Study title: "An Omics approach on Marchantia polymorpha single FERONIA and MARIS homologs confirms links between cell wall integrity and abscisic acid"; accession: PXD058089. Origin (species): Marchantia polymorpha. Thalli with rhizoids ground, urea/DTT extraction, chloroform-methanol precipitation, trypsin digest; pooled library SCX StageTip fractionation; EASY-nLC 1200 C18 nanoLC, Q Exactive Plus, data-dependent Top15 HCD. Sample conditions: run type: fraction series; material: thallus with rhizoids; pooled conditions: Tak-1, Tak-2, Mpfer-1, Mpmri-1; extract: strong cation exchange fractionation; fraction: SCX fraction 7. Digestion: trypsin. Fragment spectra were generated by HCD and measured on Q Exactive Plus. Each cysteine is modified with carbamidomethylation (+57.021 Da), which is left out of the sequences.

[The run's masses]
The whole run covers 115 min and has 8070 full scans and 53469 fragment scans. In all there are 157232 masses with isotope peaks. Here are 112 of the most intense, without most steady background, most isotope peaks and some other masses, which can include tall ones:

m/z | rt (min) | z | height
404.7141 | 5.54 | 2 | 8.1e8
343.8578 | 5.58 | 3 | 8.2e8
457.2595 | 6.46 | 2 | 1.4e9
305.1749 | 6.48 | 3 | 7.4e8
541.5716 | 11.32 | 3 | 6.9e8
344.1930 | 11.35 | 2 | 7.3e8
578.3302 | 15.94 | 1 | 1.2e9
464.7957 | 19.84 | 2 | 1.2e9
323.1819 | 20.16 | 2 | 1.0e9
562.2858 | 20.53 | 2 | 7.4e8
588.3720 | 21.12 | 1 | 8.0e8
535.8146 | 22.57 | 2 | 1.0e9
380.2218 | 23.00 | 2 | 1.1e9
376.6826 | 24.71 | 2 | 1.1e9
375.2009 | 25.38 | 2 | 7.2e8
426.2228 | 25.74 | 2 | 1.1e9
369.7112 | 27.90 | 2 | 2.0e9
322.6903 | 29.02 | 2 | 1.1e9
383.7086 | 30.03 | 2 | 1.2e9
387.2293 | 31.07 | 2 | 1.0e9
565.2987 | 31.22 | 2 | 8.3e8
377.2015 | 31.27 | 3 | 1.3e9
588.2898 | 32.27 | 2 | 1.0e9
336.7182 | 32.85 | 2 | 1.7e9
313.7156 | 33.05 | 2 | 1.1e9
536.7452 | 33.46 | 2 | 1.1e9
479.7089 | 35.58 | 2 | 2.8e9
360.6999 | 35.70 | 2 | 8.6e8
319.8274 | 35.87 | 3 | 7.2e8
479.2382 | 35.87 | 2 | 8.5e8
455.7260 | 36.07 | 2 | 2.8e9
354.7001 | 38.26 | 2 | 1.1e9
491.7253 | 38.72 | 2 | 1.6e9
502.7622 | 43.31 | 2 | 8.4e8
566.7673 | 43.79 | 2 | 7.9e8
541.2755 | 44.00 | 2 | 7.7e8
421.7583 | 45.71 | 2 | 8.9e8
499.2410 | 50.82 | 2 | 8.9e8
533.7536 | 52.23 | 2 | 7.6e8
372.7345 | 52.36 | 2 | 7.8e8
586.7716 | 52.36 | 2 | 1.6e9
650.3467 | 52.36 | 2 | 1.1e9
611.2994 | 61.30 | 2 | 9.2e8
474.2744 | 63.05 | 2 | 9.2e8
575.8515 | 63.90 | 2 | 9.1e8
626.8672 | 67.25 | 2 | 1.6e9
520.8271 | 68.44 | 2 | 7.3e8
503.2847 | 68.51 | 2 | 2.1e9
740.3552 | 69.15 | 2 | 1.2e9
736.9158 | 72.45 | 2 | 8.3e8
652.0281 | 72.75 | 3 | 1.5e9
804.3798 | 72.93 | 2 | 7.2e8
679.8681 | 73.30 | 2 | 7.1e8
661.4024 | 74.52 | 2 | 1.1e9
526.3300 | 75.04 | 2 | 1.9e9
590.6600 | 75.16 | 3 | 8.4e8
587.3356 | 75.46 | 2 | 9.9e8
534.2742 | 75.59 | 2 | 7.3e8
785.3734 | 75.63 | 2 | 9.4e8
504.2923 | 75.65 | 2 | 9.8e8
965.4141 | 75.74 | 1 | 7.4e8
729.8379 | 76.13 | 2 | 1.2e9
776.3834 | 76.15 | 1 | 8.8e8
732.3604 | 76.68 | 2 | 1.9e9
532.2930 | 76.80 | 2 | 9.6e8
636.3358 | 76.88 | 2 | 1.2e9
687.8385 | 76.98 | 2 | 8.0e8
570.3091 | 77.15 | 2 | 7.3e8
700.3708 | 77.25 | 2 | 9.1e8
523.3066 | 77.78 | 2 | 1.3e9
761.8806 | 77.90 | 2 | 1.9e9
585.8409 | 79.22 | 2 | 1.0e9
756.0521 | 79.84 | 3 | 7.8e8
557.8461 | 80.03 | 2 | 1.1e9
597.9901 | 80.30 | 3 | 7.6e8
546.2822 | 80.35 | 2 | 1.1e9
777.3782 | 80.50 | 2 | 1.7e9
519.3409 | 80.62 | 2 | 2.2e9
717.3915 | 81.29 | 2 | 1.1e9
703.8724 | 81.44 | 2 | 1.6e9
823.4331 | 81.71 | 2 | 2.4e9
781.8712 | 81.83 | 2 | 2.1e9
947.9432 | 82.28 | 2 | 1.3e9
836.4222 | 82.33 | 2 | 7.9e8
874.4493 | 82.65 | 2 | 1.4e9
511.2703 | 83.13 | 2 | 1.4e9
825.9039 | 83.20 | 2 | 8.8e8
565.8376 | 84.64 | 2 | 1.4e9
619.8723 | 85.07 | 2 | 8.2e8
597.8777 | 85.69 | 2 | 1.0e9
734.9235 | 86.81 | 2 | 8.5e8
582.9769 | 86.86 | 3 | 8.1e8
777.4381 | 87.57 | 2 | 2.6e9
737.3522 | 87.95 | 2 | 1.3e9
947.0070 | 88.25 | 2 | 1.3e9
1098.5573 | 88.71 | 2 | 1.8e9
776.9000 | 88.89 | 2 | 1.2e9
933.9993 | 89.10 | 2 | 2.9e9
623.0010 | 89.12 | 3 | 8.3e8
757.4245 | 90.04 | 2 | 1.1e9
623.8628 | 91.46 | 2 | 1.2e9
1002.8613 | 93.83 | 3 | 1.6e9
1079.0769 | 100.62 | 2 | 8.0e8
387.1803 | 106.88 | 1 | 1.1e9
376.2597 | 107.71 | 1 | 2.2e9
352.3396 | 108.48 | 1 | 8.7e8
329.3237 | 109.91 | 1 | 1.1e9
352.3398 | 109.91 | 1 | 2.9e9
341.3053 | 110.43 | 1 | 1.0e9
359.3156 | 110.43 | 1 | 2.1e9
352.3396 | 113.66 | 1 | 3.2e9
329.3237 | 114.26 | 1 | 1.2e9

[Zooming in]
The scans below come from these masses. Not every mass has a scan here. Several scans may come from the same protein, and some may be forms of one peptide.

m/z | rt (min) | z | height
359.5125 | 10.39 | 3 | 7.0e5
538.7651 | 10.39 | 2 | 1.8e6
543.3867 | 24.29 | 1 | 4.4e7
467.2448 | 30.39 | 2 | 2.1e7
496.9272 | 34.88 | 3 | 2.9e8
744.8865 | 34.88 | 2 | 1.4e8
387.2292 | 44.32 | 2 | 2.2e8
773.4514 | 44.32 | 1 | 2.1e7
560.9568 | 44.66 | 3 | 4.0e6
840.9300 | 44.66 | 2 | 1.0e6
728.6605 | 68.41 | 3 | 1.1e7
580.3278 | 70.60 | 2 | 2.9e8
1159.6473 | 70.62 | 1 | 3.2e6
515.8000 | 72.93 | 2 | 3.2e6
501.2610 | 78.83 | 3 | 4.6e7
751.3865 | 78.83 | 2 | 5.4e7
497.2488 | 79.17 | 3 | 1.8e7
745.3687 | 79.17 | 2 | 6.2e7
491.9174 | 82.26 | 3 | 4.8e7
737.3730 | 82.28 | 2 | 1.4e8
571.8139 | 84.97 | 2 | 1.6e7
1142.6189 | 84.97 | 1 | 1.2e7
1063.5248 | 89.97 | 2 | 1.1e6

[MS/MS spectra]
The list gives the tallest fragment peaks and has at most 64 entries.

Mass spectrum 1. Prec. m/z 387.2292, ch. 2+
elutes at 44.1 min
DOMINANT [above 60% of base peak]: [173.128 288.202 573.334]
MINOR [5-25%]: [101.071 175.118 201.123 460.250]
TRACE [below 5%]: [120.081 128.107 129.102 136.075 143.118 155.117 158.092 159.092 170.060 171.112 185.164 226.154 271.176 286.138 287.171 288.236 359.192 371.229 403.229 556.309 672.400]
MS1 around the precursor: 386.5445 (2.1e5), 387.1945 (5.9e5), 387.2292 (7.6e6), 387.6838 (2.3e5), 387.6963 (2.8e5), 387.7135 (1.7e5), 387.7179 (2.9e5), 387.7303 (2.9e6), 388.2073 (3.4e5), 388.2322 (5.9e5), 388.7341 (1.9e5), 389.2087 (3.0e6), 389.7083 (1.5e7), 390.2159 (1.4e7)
Annotation: int. LG-CO at 143.118, y1-NH3 at 158.092, int. LG at 171.112, a2 at 173.128, y1 at 175.118, b2 at 201.123, y2-NH3 at 271.176, int. LGD at 286.138, y5^2+ at 287.171, y2 at 288.202, b4 at 371.229, y3 at 403.229, y4 at 460.250, y5-NH3 at 556.309, y5 at 573.334, y6 at 672.400
Call: TVLGDIR (secure)
Source protein: pyridoxal 5'-phosphate synthase (glutamine hydrolyzing) (AXG93_2590s1040, A0A176VQC0)

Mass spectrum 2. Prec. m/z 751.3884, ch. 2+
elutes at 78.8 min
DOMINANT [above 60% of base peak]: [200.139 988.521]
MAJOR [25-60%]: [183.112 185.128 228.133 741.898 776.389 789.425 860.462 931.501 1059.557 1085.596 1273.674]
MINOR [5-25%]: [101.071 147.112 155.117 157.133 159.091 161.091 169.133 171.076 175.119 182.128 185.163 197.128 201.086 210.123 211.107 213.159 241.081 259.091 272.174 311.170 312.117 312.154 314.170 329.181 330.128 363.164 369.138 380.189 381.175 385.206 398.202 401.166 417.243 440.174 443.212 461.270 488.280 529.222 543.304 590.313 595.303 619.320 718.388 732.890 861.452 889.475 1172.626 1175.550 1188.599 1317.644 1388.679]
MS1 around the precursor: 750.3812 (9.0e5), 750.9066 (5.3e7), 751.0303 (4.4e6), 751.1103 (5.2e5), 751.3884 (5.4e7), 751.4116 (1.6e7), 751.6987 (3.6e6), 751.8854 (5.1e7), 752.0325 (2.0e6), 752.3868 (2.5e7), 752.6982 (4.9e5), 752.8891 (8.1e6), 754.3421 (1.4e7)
Annotation: a2 at 157.133, y1 at 175.119, b2 at 185.128, int. AE at 201.086, int. EE-H2O at 241.081, int. EE at 259.091, int. AEE-H2O at 312.117, b3 at 314.170, int. AEE at 330.128, int. AEEA at 401.166, y3 at 417.243, b4 at 443.212, y4 at 488.280, y5 at 619.320, y6 at 718.388, y7 at 789.425, y8 at 860.462, y9 at 931.501, y10 at 988.521, y11 at 1059.557, y12 at 1188.599, y13 at 1317.644, y14 at 1388.679
Call: IAEEAGAAAVMALER (secure)
Source protein: pyridoxal 5'-phosphate synthase (glutamine hydrolyzing) (AXG93_2590s1040, A0A176VQC0)

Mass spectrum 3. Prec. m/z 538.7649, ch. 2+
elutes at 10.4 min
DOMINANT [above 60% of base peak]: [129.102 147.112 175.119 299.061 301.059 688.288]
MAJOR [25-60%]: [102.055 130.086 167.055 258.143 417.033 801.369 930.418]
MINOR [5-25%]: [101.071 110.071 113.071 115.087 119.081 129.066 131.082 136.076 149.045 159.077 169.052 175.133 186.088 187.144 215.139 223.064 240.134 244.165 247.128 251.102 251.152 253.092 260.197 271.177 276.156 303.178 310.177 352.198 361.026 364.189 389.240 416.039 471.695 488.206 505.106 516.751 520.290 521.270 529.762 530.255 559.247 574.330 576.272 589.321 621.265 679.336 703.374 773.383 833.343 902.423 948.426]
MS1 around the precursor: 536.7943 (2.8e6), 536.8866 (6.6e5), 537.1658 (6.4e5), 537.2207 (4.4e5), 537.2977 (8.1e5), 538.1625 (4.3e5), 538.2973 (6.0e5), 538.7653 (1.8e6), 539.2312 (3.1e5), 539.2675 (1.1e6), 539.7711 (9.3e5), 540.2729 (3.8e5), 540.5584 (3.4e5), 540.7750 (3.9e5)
Annotation: Imm-E at 102.055, y1-H2O at 129.102, y1-NH3 at 130.086, y1 at 147.112, y2-H2O at 258.143, y2 at 276.156, y3 at 389.240, b4 at 488.206, parent-H2O^2+ at 529.762, parent-NH3^2+ at 530.255, b5 at 559.247, y5 at 589.321, b6 at 688.288, a7 at 773.383, b7 at 801.369, a8 at 902.423, b8 at 930.418
Call: TRDDAELEK (secure)
Source protein: BUD13 homolog (Mp_7g05140, A0AAF6BWB2)

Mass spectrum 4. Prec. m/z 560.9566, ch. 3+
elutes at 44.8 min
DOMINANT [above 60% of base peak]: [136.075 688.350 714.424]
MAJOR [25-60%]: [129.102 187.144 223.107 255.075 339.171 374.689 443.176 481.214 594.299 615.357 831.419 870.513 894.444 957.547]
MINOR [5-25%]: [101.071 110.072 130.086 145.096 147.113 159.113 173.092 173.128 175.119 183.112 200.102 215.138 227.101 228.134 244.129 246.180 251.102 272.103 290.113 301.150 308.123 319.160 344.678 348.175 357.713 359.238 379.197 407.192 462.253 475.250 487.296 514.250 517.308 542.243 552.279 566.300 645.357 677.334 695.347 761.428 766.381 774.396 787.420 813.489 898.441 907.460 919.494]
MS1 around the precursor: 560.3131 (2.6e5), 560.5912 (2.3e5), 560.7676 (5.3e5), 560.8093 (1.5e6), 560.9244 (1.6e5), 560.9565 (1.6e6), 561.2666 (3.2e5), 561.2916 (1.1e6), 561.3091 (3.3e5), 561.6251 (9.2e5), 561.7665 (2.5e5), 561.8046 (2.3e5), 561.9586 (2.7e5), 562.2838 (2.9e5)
Annotation: Imm-Q at 101.071, Imm-H at 110.072, y1-H2O at 129.102, y1-NH3 at 130.086, y1 at 147.113, y2 at 246.180, int. TAQ at 301.150, b7-H2O^2+ at 339.171, y6^2+ at 344.678, b7^2+ at 348.175, b8-H2O^2+ at 374.689, int. PETD at 443.176, y4 at 462.253, b5 at 481.214, int. PETDV at 542.243, a6 at 566.300, b6 at 594.299, b7-H2O at 677.334, y6 at 688.350, b7 at 695.347, b8 at 766.381, y7 at 787.420, b9 at 894.444, y8-NH3 at 898.441
Call: HSQGAITAQVPETDVK (secure)
Source protein: RNB domain-containing protein (Mp_3g07060, A0AAF6AY76)

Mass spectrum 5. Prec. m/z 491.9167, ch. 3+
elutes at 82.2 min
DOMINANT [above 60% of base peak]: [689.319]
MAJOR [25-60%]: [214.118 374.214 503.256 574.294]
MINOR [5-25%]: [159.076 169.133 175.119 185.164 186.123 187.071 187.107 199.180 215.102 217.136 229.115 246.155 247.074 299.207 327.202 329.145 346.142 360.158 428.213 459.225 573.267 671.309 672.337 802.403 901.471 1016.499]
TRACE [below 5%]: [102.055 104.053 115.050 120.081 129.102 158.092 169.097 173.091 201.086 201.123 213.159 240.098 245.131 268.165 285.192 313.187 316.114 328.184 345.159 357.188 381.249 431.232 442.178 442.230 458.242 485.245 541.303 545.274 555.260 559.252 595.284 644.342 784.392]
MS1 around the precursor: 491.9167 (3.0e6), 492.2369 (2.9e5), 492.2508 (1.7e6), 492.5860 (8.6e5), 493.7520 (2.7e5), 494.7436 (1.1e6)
Annotation: Imm-E at 102.055, Imm-M at 104.053, b2 at 115.050, y1-NH3 at 158.092, int. DA-CO at 159.076, int. AE-CO at 173.091, y1 at 175.119, int. VI-CO at 185.164, a3 at 186.123, int. DA at 187.071, int. DV-CO at 187.107, int. AE at 201.086, int. VI at 213.159, b3 at 214.118, int. DV at 215.102, int. IM-CO at 217.136, int. IM at 245.131, y2 at 246.155, int. MD at 247.074, a4 at 299.207, int. DAE at 316.114, b4 at 327.202, int. DVI at 328.184, int. AEQ at 329.145, int. MDV at 346.142, y3-NH3 at 357.188, int. IMD at 360.158, y3 at 374.214, y8-H2O^2+ at 442.230, b5 at 458.242, int. VIMD at 459.225, y4-H2O at 485.245, y4 at 503.256, a6 at 545.274, b6-H2O at 555.260, b6 at 573.267, y5 at 574.294, a7 at 644.342, y6-H2O at 671.309, b7 at 672.337, y6 at 689.319, y7-H2O at 784.392, y7 at 802.403, y8 at 901.471, y9 at 1016.499
Call: GGVIMDVIDAEQAR (secure)
Source protein: pyridoxal 5'-phosphate synthase (glutamine hydrolyzing) (AXG93_2590s1040, A0A176VQC0)

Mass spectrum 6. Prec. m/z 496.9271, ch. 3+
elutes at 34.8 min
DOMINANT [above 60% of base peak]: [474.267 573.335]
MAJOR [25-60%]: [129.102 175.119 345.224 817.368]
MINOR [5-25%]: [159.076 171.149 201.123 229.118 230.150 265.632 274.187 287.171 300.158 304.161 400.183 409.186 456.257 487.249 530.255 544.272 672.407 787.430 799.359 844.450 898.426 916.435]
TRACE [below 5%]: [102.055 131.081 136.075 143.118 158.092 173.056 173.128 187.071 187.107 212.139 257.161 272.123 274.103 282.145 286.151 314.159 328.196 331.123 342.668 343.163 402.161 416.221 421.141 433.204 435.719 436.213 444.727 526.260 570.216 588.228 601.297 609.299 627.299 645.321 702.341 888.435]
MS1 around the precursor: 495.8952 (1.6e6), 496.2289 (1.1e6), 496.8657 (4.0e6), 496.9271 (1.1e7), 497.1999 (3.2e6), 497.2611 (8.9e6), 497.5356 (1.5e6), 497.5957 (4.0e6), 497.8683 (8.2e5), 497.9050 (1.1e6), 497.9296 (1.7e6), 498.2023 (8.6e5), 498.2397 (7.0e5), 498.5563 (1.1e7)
Annotation: Imm-E at 102.055, int. GT-CO at 131.081, y1-NH3 at 158.092, int. GT at 159.076, int. GD at 173.056, y1 at 175.119, int. GE at 187.071, int. VE-CO at 201.123, b2-H2O at 212.139, int. VE at 229.118, b2 at 230.150, y2-NH3 at 257.161, int. GDV at 272.123, int. TGD at 274.103, y2 at 274.187, b3 at 287.171, b7-H2O^2+ at 314.159, y3-NH3 at 328.196, int. GTGD at 331.123, b8-H2O^2+ at 342.668, b8-NH3^2+ at 343.163, y3 at 345.224, b9-H2O^2+ at 400.183, b9^2+ at 409.186, y4-H2O at 456.257, y4 at 474.267, b5 at 487.249, b6-H2O at 526.260, b6 at 544.272, y5 at 573.335, b7 at 645.321, y6 at 672.407, b8 at 702.341, y7 at 787.430, b9-H2O at 799.359, b9 at 817.368, y8 at 844.450, a10 at 888.435, b10-H2O at 898.426, b10 at 916.435
Call: TKGEAGTGDVVEAVR (secure)
Source protein: pyridoxal 5'-phosphate synthase (glutamine hydrolyzing) (AXG93_2590s1040, A0A176VQC0)

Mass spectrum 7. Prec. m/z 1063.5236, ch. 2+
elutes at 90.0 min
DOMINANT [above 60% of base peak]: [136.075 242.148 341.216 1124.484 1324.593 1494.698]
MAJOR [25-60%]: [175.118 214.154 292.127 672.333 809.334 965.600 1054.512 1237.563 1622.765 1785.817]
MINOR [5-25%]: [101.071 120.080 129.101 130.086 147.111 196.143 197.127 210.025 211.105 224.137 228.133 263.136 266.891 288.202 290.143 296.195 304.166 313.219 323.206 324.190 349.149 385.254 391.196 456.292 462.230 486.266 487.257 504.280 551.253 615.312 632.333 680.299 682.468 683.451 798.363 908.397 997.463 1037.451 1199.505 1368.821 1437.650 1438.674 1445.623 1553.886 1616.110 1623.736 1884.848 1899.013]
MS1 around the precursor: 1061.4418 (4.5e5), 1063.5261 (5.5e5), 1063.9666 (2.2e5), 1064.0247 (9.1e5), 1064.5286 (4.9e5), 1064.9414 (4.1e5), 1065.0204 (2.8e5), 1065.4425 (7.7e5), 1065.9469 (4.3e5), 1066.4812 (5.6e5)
Annotation: a1 at 101.071, Imm-F at 120.080, Imm-Y at 136.075, y1 at 175.118, a2 at 214.154, b2-H2O at 224.137, b2 at 242.148, int. VY at 263.136, y2 at 290.143, int. YQ at 292.127, a3 at 313.219, b3-H2O at 323.206, b3-NH3 at 324.190, b3 at 341.216, int. YQG at 349.149, int. VYQ at 391.196, int. YQGL at 462.230, b4-H2O at 486.266, b4-NH3 at 487.257, b4 at 504.280, y4 at 551.253, b5-NH3 at 615.312, b5 at 632.333, b6-NH3 at 672.333, y5 at 680.299, y6 at 809.334, y7 at 908.397, y8 at 1037.451, parent-H2O^2+ at 1054.512, y9 at 1124.484, y10 at 1237.563, y11 at 1324.593, y13 at 1494.698, y14 at 1622.765, y15 at 1785.817
Call: QLVYQGLSLSEVEENFDR (secure)
Source protein: FAD-binding PCMH-type domain-containing protein (Mp_7g03660, A0AAF6BVU3)

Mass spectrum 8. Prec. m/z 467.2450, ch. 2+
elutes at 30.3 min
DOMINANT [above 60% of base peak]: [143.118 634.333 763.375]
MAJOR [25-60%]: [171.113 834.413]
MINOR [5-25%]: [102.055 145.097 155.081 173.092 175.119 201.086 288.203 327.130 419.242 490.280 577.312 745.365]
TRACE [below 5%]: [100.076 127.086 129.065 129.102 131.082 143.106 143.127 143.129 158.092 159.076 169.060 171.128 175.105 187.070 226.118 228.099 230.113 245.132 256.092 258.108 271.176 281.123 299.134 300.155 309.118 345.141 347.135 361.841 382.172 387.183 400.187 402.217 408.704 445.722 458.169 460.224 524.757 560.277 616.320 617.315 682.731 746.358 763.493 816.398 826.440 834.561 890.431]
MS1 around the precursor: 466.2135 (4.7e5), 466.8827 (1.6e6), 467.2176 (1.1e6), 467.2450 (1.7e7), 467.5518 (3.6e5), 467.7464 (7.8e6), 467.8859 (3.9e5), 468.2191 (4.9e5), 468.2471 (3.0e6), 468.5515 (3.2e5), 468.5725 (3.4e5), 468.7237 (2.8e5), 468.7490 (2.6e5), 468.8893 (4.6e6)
Annotation: Imm-E at 102.055, int. SA-CO at 131.082, a2 at 143.118, y1-NH3 at 158.092, int. SA at 159.076, int. EG-H2O at 169.060, b2 at 171.113, int. AE-CO at 173.092, y1 at 175.119, int. EG at 187.070, int. AE at 201.086, int. MI at 245.132, int. AEG at 258.108, y2-NH3 at 271.176, y2 at 288.203, b3 at 300.155, int. AEGS at 345.141, int. GSAM at 347.135, y3-NH3 at 402.217, y8-H2O^2+ at 408.704, y3 at 419.242, y4 at 490.280, y5 at 577.312, y6-H2O at 616.320, y6 at 634.333, y7-H2O at 745.365, y7 at 763.375, y8-H2O at 816.398, y8 at 834.413
Call: VAEGSAMIR (secure)
Source protein: pyridoxal 5'-phosphate synthase (glutamine hydrolyzing) (AXG93_2590s1040, A0A176VQC0)

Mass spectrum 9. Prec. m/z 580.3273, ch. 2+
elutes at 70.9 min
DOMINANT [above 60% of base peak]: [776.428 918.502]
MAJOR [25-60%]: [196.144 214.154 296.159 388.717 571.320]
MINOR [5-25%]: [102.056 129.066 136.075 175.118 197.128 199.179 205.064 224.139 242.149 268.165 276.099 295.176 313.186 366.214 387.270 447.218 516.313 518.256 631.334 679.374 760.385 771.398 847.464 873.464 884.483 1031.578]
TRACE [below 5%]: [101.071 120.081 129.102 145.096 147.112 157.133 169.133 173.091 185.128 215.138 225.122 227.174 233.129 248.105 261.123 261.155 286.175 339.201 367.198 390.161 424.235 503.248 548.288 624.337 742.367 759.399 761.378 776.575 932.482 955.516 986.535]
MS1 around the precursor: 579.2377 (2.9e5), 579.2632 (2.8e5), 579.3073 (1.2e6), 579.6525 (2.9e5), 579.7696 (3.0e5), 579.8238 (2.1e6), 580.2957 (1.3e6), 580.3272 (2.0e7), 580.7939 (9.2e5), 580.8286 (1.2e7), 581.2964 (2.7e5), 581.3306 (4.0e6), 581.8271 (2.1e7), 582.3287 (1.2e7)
Annotation: a1 at 101.071, Imm-E at 102.056, Imm-Y at 136.075, int. IA-CO at 157.133, y1 at 175.118, int. IA at 185.128, a2 at 214.154, b2-H2O at 224.139, b2-NH3 at 225.122, int. PY-CO at 233.129, b2 at 242.149, int. PY at 261.123, b3-H2O at 295.176, b3-NH3 at 296.159, b3 at 313.186, b4-H2O at 366.214, b4-NH3 at 367.198, y3 at 387.270, y6^2+ at 388.717, int. PYE at 390.161, y7^2+ at 424.235, int. PYEL at 503.248, y4 at 516.313, parent-H2O^2+ at 571.320, y5 at 679.374, y6-NH3 at 759.399, y6 at 776.428, y7 at 847.464, y8 at 918.502, y9 at 1031.578
Call: QIAAPYELVR (secure)
Source protein: pyridoxal 5'-phosphate synthase (glutamine hydrolyzing) (AXG93_2590s1040, A0A176VQC0)
Probable co-eluting peptide: ATLLELAGENK/2 at m/z 579.82, with y1 at 147.112, b2 at 173.091, y2 at 261.155, b3 at 286.175, y4 at 447.218, y5 at 518.256, y6 at 631.334, y7 at 760.385, y8 at 873.464

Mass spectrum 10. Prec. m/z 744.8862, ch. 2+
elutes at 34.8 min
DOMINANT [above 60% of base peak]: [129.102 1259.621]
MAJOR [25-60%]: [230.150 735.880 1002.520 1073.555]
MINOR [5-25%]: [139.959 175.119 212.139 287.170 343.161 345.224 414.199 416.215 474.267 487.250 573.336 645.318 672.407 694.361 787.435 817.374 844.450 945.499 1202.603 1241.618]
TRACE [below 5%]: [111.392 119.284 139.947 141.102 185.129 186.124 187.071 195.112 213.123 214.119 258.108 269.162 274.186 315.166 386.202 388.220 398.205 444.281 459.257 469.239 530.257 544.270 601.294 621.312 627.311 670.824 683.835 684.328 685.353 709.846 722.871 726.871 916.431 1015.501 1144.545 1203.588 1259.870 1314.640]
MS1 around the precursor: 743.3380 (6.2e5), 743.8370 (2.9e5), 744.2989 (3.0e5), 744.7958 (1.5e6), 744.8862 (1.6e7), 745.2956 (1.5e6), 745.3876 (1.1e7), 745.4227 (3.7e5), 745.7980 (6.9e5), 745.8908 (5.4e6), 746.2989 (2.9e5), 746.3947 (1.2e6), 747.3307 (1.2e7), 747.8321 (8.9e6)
Same neutral mass as scan 6, in a different charge state and at about the same time. The peaks in common include scan 6's y1, y2, y3, y4, y5, y6, y7 and y8.
Annotation: y1 at 175.119, int. KG at 186.124, int. GE at 187.071, b2-H2O at 212.139, b2-NH3 at 213.123, b2 at 230.150, int. GEA at 258.108, b3-H2O at 269.162, y2 at 274.186, b3 at 287.170, int. KGE at 315.166, b8-NH3^2+ at 343.161, y3 at 345.224, int. KGEA at 386.202, a4 at 388.220, b4-H2O at 398.205, b4 at 416.215, a5 at 459.257, b5-H2O at 469.239, y4 at 474.267, b5 at 487.250, b6 at 544.270, y5 at 573.336, y13-H2O^2+ at 621.312, b7-H2O at 627.311, b7 at 645.318, y6 at 672.407, b8-H2O at 684.328, y14-H2O^2+ at 685.353, y14^2+ at 694.361, parent-H2O^2+ at 735.880, y7 at 787.435, b9 at 817.374, y8 at 844.450, b10 at 916.431, y9 at 945.499, y10 at 1002.520, b11 at 1015.501, y11 at 1073.555, b12 at 1144.545, y12 at 1202.603, y13-H2O at 1241.618, y13 at 1259.621, b14 at 1314.640
Call: TKGEAGTGDVVEAVR (secure)
Source protein: pyridoxal 5'-phosphate synthase (glutamine hydrolyzing) (AXG93_2590s1040, A0A176VQC0)

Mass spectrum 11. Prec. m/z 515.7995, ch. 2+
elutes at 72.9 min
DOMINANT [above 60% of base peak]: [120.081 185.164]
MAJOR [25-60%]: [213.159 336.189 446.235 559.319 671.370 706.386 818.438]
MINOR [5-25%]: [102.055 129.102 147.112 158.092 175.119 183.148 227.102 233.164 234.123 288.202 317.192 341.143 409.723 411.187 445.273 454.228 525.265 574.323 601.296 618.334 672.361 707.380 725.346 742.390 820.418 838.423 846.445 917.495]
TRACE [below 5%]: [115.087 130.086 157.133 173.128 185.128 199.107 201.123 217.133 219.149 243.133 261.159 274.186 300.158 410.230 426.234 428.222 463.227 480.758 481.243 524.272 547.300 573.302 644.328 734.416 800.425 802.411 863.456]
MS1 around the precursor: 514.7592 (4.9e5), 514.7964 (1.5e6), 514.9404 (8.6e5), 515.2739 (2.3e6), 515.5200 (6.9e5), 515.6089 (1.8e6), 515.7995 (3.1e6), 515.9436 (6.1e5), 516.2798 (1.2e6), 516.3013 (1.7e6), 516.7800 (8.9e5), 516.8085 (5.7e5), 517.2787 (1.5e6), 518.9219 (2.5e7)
Annotation: Imm-E at 102.055, Imm-F at 120.081, y1-H2O at 129.102, y1-NH3 at 130.086, y1 at 147.112, int. LA-CO at 157.133, int. LA at 185.128, a2 at 185.164, int. PE-CO at 199.107, y2-NH3 at 201.123, b2 at 213.159, int. PE at 227.102, y6^2+ at 336.189, int. PEN at 341.143, y7^2+ at 409.723, y4 at 445.273, int. PENL at 454.228, int. PENLA at 525.265, y5 at 574.323, y6 at 671.370, y7-H2O at 800.425, y7 at 818.438
Call: LVFPENLAK (secure)
Source protein: RNB domain-containing protein (Mp_3g07060, A0AAF6AY76)

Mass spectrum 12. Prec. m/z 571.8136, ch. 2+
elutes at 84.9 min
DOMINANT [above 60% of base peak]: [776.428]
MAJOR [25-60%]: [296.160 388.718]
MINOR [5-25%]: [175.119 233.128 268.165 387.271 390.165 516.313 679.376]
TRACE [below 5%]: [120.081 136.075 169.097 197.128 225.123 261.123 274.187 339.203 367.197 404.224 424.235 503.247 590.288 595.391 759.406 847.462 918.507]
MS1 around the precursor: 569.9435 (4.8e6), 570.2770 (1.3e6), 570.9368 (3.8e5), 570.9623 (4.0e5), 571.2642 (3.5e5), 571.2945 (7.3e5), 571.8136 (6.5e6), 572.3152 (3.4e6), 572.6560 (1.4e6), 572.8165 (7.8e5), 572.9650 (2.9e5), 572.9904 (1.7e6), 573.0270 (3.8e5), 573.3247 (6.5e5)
Against scan 9, the neutral mass is about 17.03 Da lighter. The peaks in common include that scan's y3, y4, y5, y6, y6^2+, y7, y7^2+ and y8. Moved by the same mass: that scan's b2 to 225.123, b3 to 296.160.
Annotation: Imm-Y at 136.075, int. AP at 169.097, y1 at 175.119, a2 at 197.128, b2 at 225.123, int. PY-CO at 233.128, int. PY at 261.123, a3 at 268.165, y2 at 274.187, b3 at 296.160, a4 at 339.203, b4 at 367.197, y3 at 387.271, y6^2+ at 388.718, int. PYE at 390.165, y7^2+ at 424.235, int. PYEL at 503.247, y4 at 516.313, y5 at 679.376, y6-NH3 at 759.406, y6 at 776.428, y7 at 847.462, y8 at 918.507
Call: [-17.0265]-QIAAPYELVR (secure)
Source protein: pyridoxal 5'-phosphate synthase (glutamine hydrolyzing) (AXG93_2590s1040, A0A176VQC0)

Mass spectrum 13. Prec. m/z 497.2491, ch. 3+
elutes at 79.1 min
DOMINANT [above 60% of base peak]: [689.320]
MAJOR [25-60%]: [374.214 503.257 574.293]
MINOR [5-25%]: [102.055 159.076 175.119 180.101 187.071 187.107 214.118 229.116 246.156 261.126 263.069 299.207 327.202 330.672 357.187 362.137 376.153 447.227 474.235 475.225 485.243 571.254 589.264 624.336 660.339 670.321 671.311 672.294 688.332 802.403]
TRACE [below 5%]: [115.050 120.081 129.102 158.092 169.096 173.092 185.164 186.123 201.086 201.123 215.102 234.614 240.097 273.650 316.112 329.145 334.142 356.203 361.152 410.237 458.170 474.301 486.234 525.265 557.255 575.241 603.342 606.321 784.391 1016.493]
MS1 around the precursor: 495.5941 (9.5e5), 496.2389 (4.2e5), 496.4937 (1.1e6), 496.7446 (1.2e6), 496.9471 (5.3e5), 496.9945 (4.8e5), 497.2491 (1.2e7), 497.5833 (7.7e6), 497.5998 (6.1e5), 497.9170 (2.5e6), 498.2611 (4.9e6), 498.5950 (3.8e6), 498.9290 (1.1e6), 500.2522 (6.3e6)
Against scan 5, the neutral mass is about 16.00 Da heavier. Recurring here: scan 5's y1, y2, y3, y4, y5, y6, y7 and y9. Shifted by that mass: that scan's b5 to 474.235, b6 to 589.264, b7 to 688.332.
Annotation: Imm-E at 102.055, b2 at 115.050, y1-NH3 at 158.092, int. DA-CO at 159.076, int. AE-CO at 173.092, y1 at 175.119, a3 at 186.123, int. DA at 187.071, int. DV-CO at 187.107, int. AE at 201.086, int. ID-CO at 201.123, b3 at 214.118, int. DV at 215.102, int. ID at 229.116, y2 at 246.156, int. IM[+15.9949] at 261.126, int. M[+15.9949]D at 263.069, a4 at 299.207, int. DAE at 316.112, b4 at 327.202, int. AEQ at 329.145, y3-H2O at 356.203, y3-NH3 at 357.187, int. M[+15.9949]DV at 362.137, y3 at 374.214, int. IM[+15.9949]D at 376.153, b5-CH4SO at 410.237, b5 at 474.235, int. VIM[+15.9949]D at 475.225, y4-H2O at 485.243, y4-NH3 at 486.234, y4 at 503.257, b6-CH4SO at 525.265, b6-H2O at 571.254, y5 at 574.293, b6 at 589.264, b7-CH4SO at 624.336, a7 at 660.339, b7-H2O at 670.321, y6-H2O at 671.311, y6-NH3 at 672.294, b7 at 688.332, y6 at 689.320, y7-H2O at 784.391, y7 at 802.403, y9 at 1016.493
Call: GGVIM[+15.9949]DVIDAEQAR (secure)
Source protein: pyridoxal 5'-phosphate synthase (glutamine hydrolyzing) (AXG93_2590s1040, A0A176VQC0)

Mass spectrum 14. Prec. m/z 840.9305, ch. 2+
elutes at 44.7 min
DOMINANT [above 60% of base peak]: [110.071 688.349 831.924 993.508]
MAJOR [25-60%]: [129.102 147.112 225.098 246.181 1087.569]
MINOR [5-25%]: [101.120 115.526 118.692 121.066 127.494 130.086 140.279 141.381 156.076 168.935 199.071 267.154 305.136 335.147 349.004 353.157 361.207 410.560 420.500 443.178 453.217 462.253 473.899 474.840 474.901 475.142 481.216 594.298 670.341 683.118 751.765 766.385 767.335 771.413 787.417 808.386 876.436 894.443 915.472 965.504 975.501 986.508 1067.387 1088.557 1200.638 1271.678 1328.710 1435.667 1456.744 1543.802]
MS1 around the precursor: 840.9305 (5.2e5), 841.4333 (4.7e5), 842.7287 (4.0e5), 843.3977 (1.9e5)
Same neutral mass as scan 4, in a different charge state and at about the same time. Shared peaks include that scan's b6, b8, b9, y1, y2, y4, y6 and y7.
Annotation: Imm-H at 110.071, y1-H2O at 129.102, y1-NH3 at 130.086, y1 at 147.112, b2 at 225.098, y2 at 246.181, b3-H2O at 335.147, b3 at 353.157, y3 at 361.207, int. PETD at 443.178, a5 at 453.217, y4 at 462.253, b5 at 481.216, b6 at 594.298, y6-H2O at 670.341, y6 at 688.349, b8 at 766.385, y7 at 787.417, parent-H2O^2+ at 831.924, b9-H2O at 876.436, b9 at 894.443, y8 at 915.472, b10-H2O at 975.501, y9 at 986.508, b10 at 993.508, y10 at 1087.569, y11 at 1200.638, y12 at 1271.678, y13 at 1328.710, b14 at 1435.667, y14 at 1456.744, y15 at 1543.802
Call: HSQGAITAQVPETDVK (secure)
Source protein: RNB domain-containing protein (Mp_3g07060, A0AAF6AY76)

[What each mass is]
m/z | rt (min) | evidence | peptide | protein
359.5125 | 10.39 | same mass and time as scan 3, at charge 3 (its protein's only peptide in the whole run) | TRDDAELEK | BUD13 homolog (A0AAF6BWB2) (rests on one peptide)
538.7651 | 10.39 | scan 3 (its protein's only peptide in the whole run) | TRDDAELEK | BUD13 homolog (A0AAF6BWB2) (rests on one peptide)
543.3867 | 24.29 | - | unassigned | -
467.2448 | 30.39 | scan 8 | VAEGSAMIR | pyridoxal 5'-phosphate synthase (glutamine hydrolyzing) (A0A176VQC0)
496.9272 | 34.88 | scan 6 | TKGEAGTGDVVEAVR | pyridoxal 5'-phosphate synthase (glutamine hydrolyzing) (A0A176VQC0)
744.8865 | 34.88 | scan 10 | TKGEAGTGDVVEAVR | pyridoxal 5'-phosphate synthase (glutamine hydrolyzing) (A0A176VQC0)
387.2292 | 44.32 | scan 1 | TVLGDIR | pyridoxal 5'-phosphate synthase (glutamine hydrolyzing) (A0A176VQC0)
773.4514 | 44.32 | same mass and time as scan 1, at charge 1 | TVLGDIR | pyridoxal 5'-phosphate synthase (glutamine hydrolyzing) (A0A176VQC0)
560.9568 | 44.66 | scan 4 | HSQGAITAQVPETDVK | RNB domain-containing protein (A0AAF6AY76)
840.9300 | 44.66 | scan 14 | HSQGAITAQVPETDVK | RNB domain-containing protein (A0AAF6AY76)
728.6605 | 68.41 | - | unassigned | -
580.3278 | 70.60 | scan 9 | QIAAPYELVR | pyridoxal 5'-phosphate synthase (glutamine hydrolyzing) (A0A176VQC0)
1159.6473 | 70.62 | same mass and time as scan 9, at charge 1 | QIAAPYELVR | pyridoxal 5'-phosphate synthase (glutamine hydrolyzing) (A0A176VQC0)
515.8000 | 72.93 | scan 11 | LVFPENLAK | RNB domain-containing protein (A0AAF6AY76)
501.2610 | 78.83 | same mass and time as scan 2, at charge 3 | IAEEAGAAAVMALER | pyridoxal 5'-phosphate synthase (glutamine hydrolyzing) (A0A176VQC0)
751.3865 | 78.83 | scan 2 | IAEEAGAAAVMALER | pyridoxal 5'-phosphate synthase (glutamine hydrolyzing) (A0A176VQC0)
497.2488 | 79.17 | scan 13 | GGVIM[+15.9949]DVIDAEQAR | pyridoxal 5'-phosphate synthase (glutamine hydrolyzing) (A0A176VQC0)
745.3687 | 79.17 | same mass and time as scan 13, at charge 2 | GGVIM[+15.9949]DVIDAEQAR | pyridoxal 5'-phosphate synthase (glutamine hydrolyzing) (A0A176VQC0)
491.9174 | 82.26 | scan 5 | GGVIMDVIDAEQAR | pyridoxal 5'-phosphate synthase (glutamine hydrolyzing) (A0A176VQC0)
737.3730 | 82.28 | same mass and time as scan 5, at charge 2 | GGVIMDVIDAEQAR | pyridoxal 5'-phosphate synthase (glutamine hydrolyzing) (A0A176VQC0)
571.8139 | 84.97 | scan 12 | [-17.0265]-QIAAPYELVR | pyridoxal 5'-phosphate synthase (glutamine hydrolyzing) (A0A176VQC0)
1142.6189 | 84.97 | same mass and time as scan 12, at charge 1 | [-17.0265]-QIAAPYELVR | pyridoxal 5'-phosphate synthase (glutamine hydrolyzing) (A0A176VQC0)
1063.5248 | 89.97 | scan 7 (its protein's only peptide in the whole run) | QLVYQGLSLSEVEENFDR | FAD-binding PCMH-type domain-containing protein (A0AAF6BVU3) (rests on one peptide)

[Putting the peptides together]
- Scans 1, 2, 5, 6, 8, 9, 10, 12 and 13: 6 peptides of pyridoxal 5'-phosphate synthase (glutamine hydrolyzing) (AXG93_2590s1040, A0A176VQC0). These scans cover residues 35-63, 155-178, 182-188 and 204-213 of its 383 residues.
- Scans 4, 11 and 14: 2 peptides of RNB domain-containing protein (Mp_3g07060, A0AAF6AY76). These scans cover residues 270-278 and 615-630 of its 865 residues.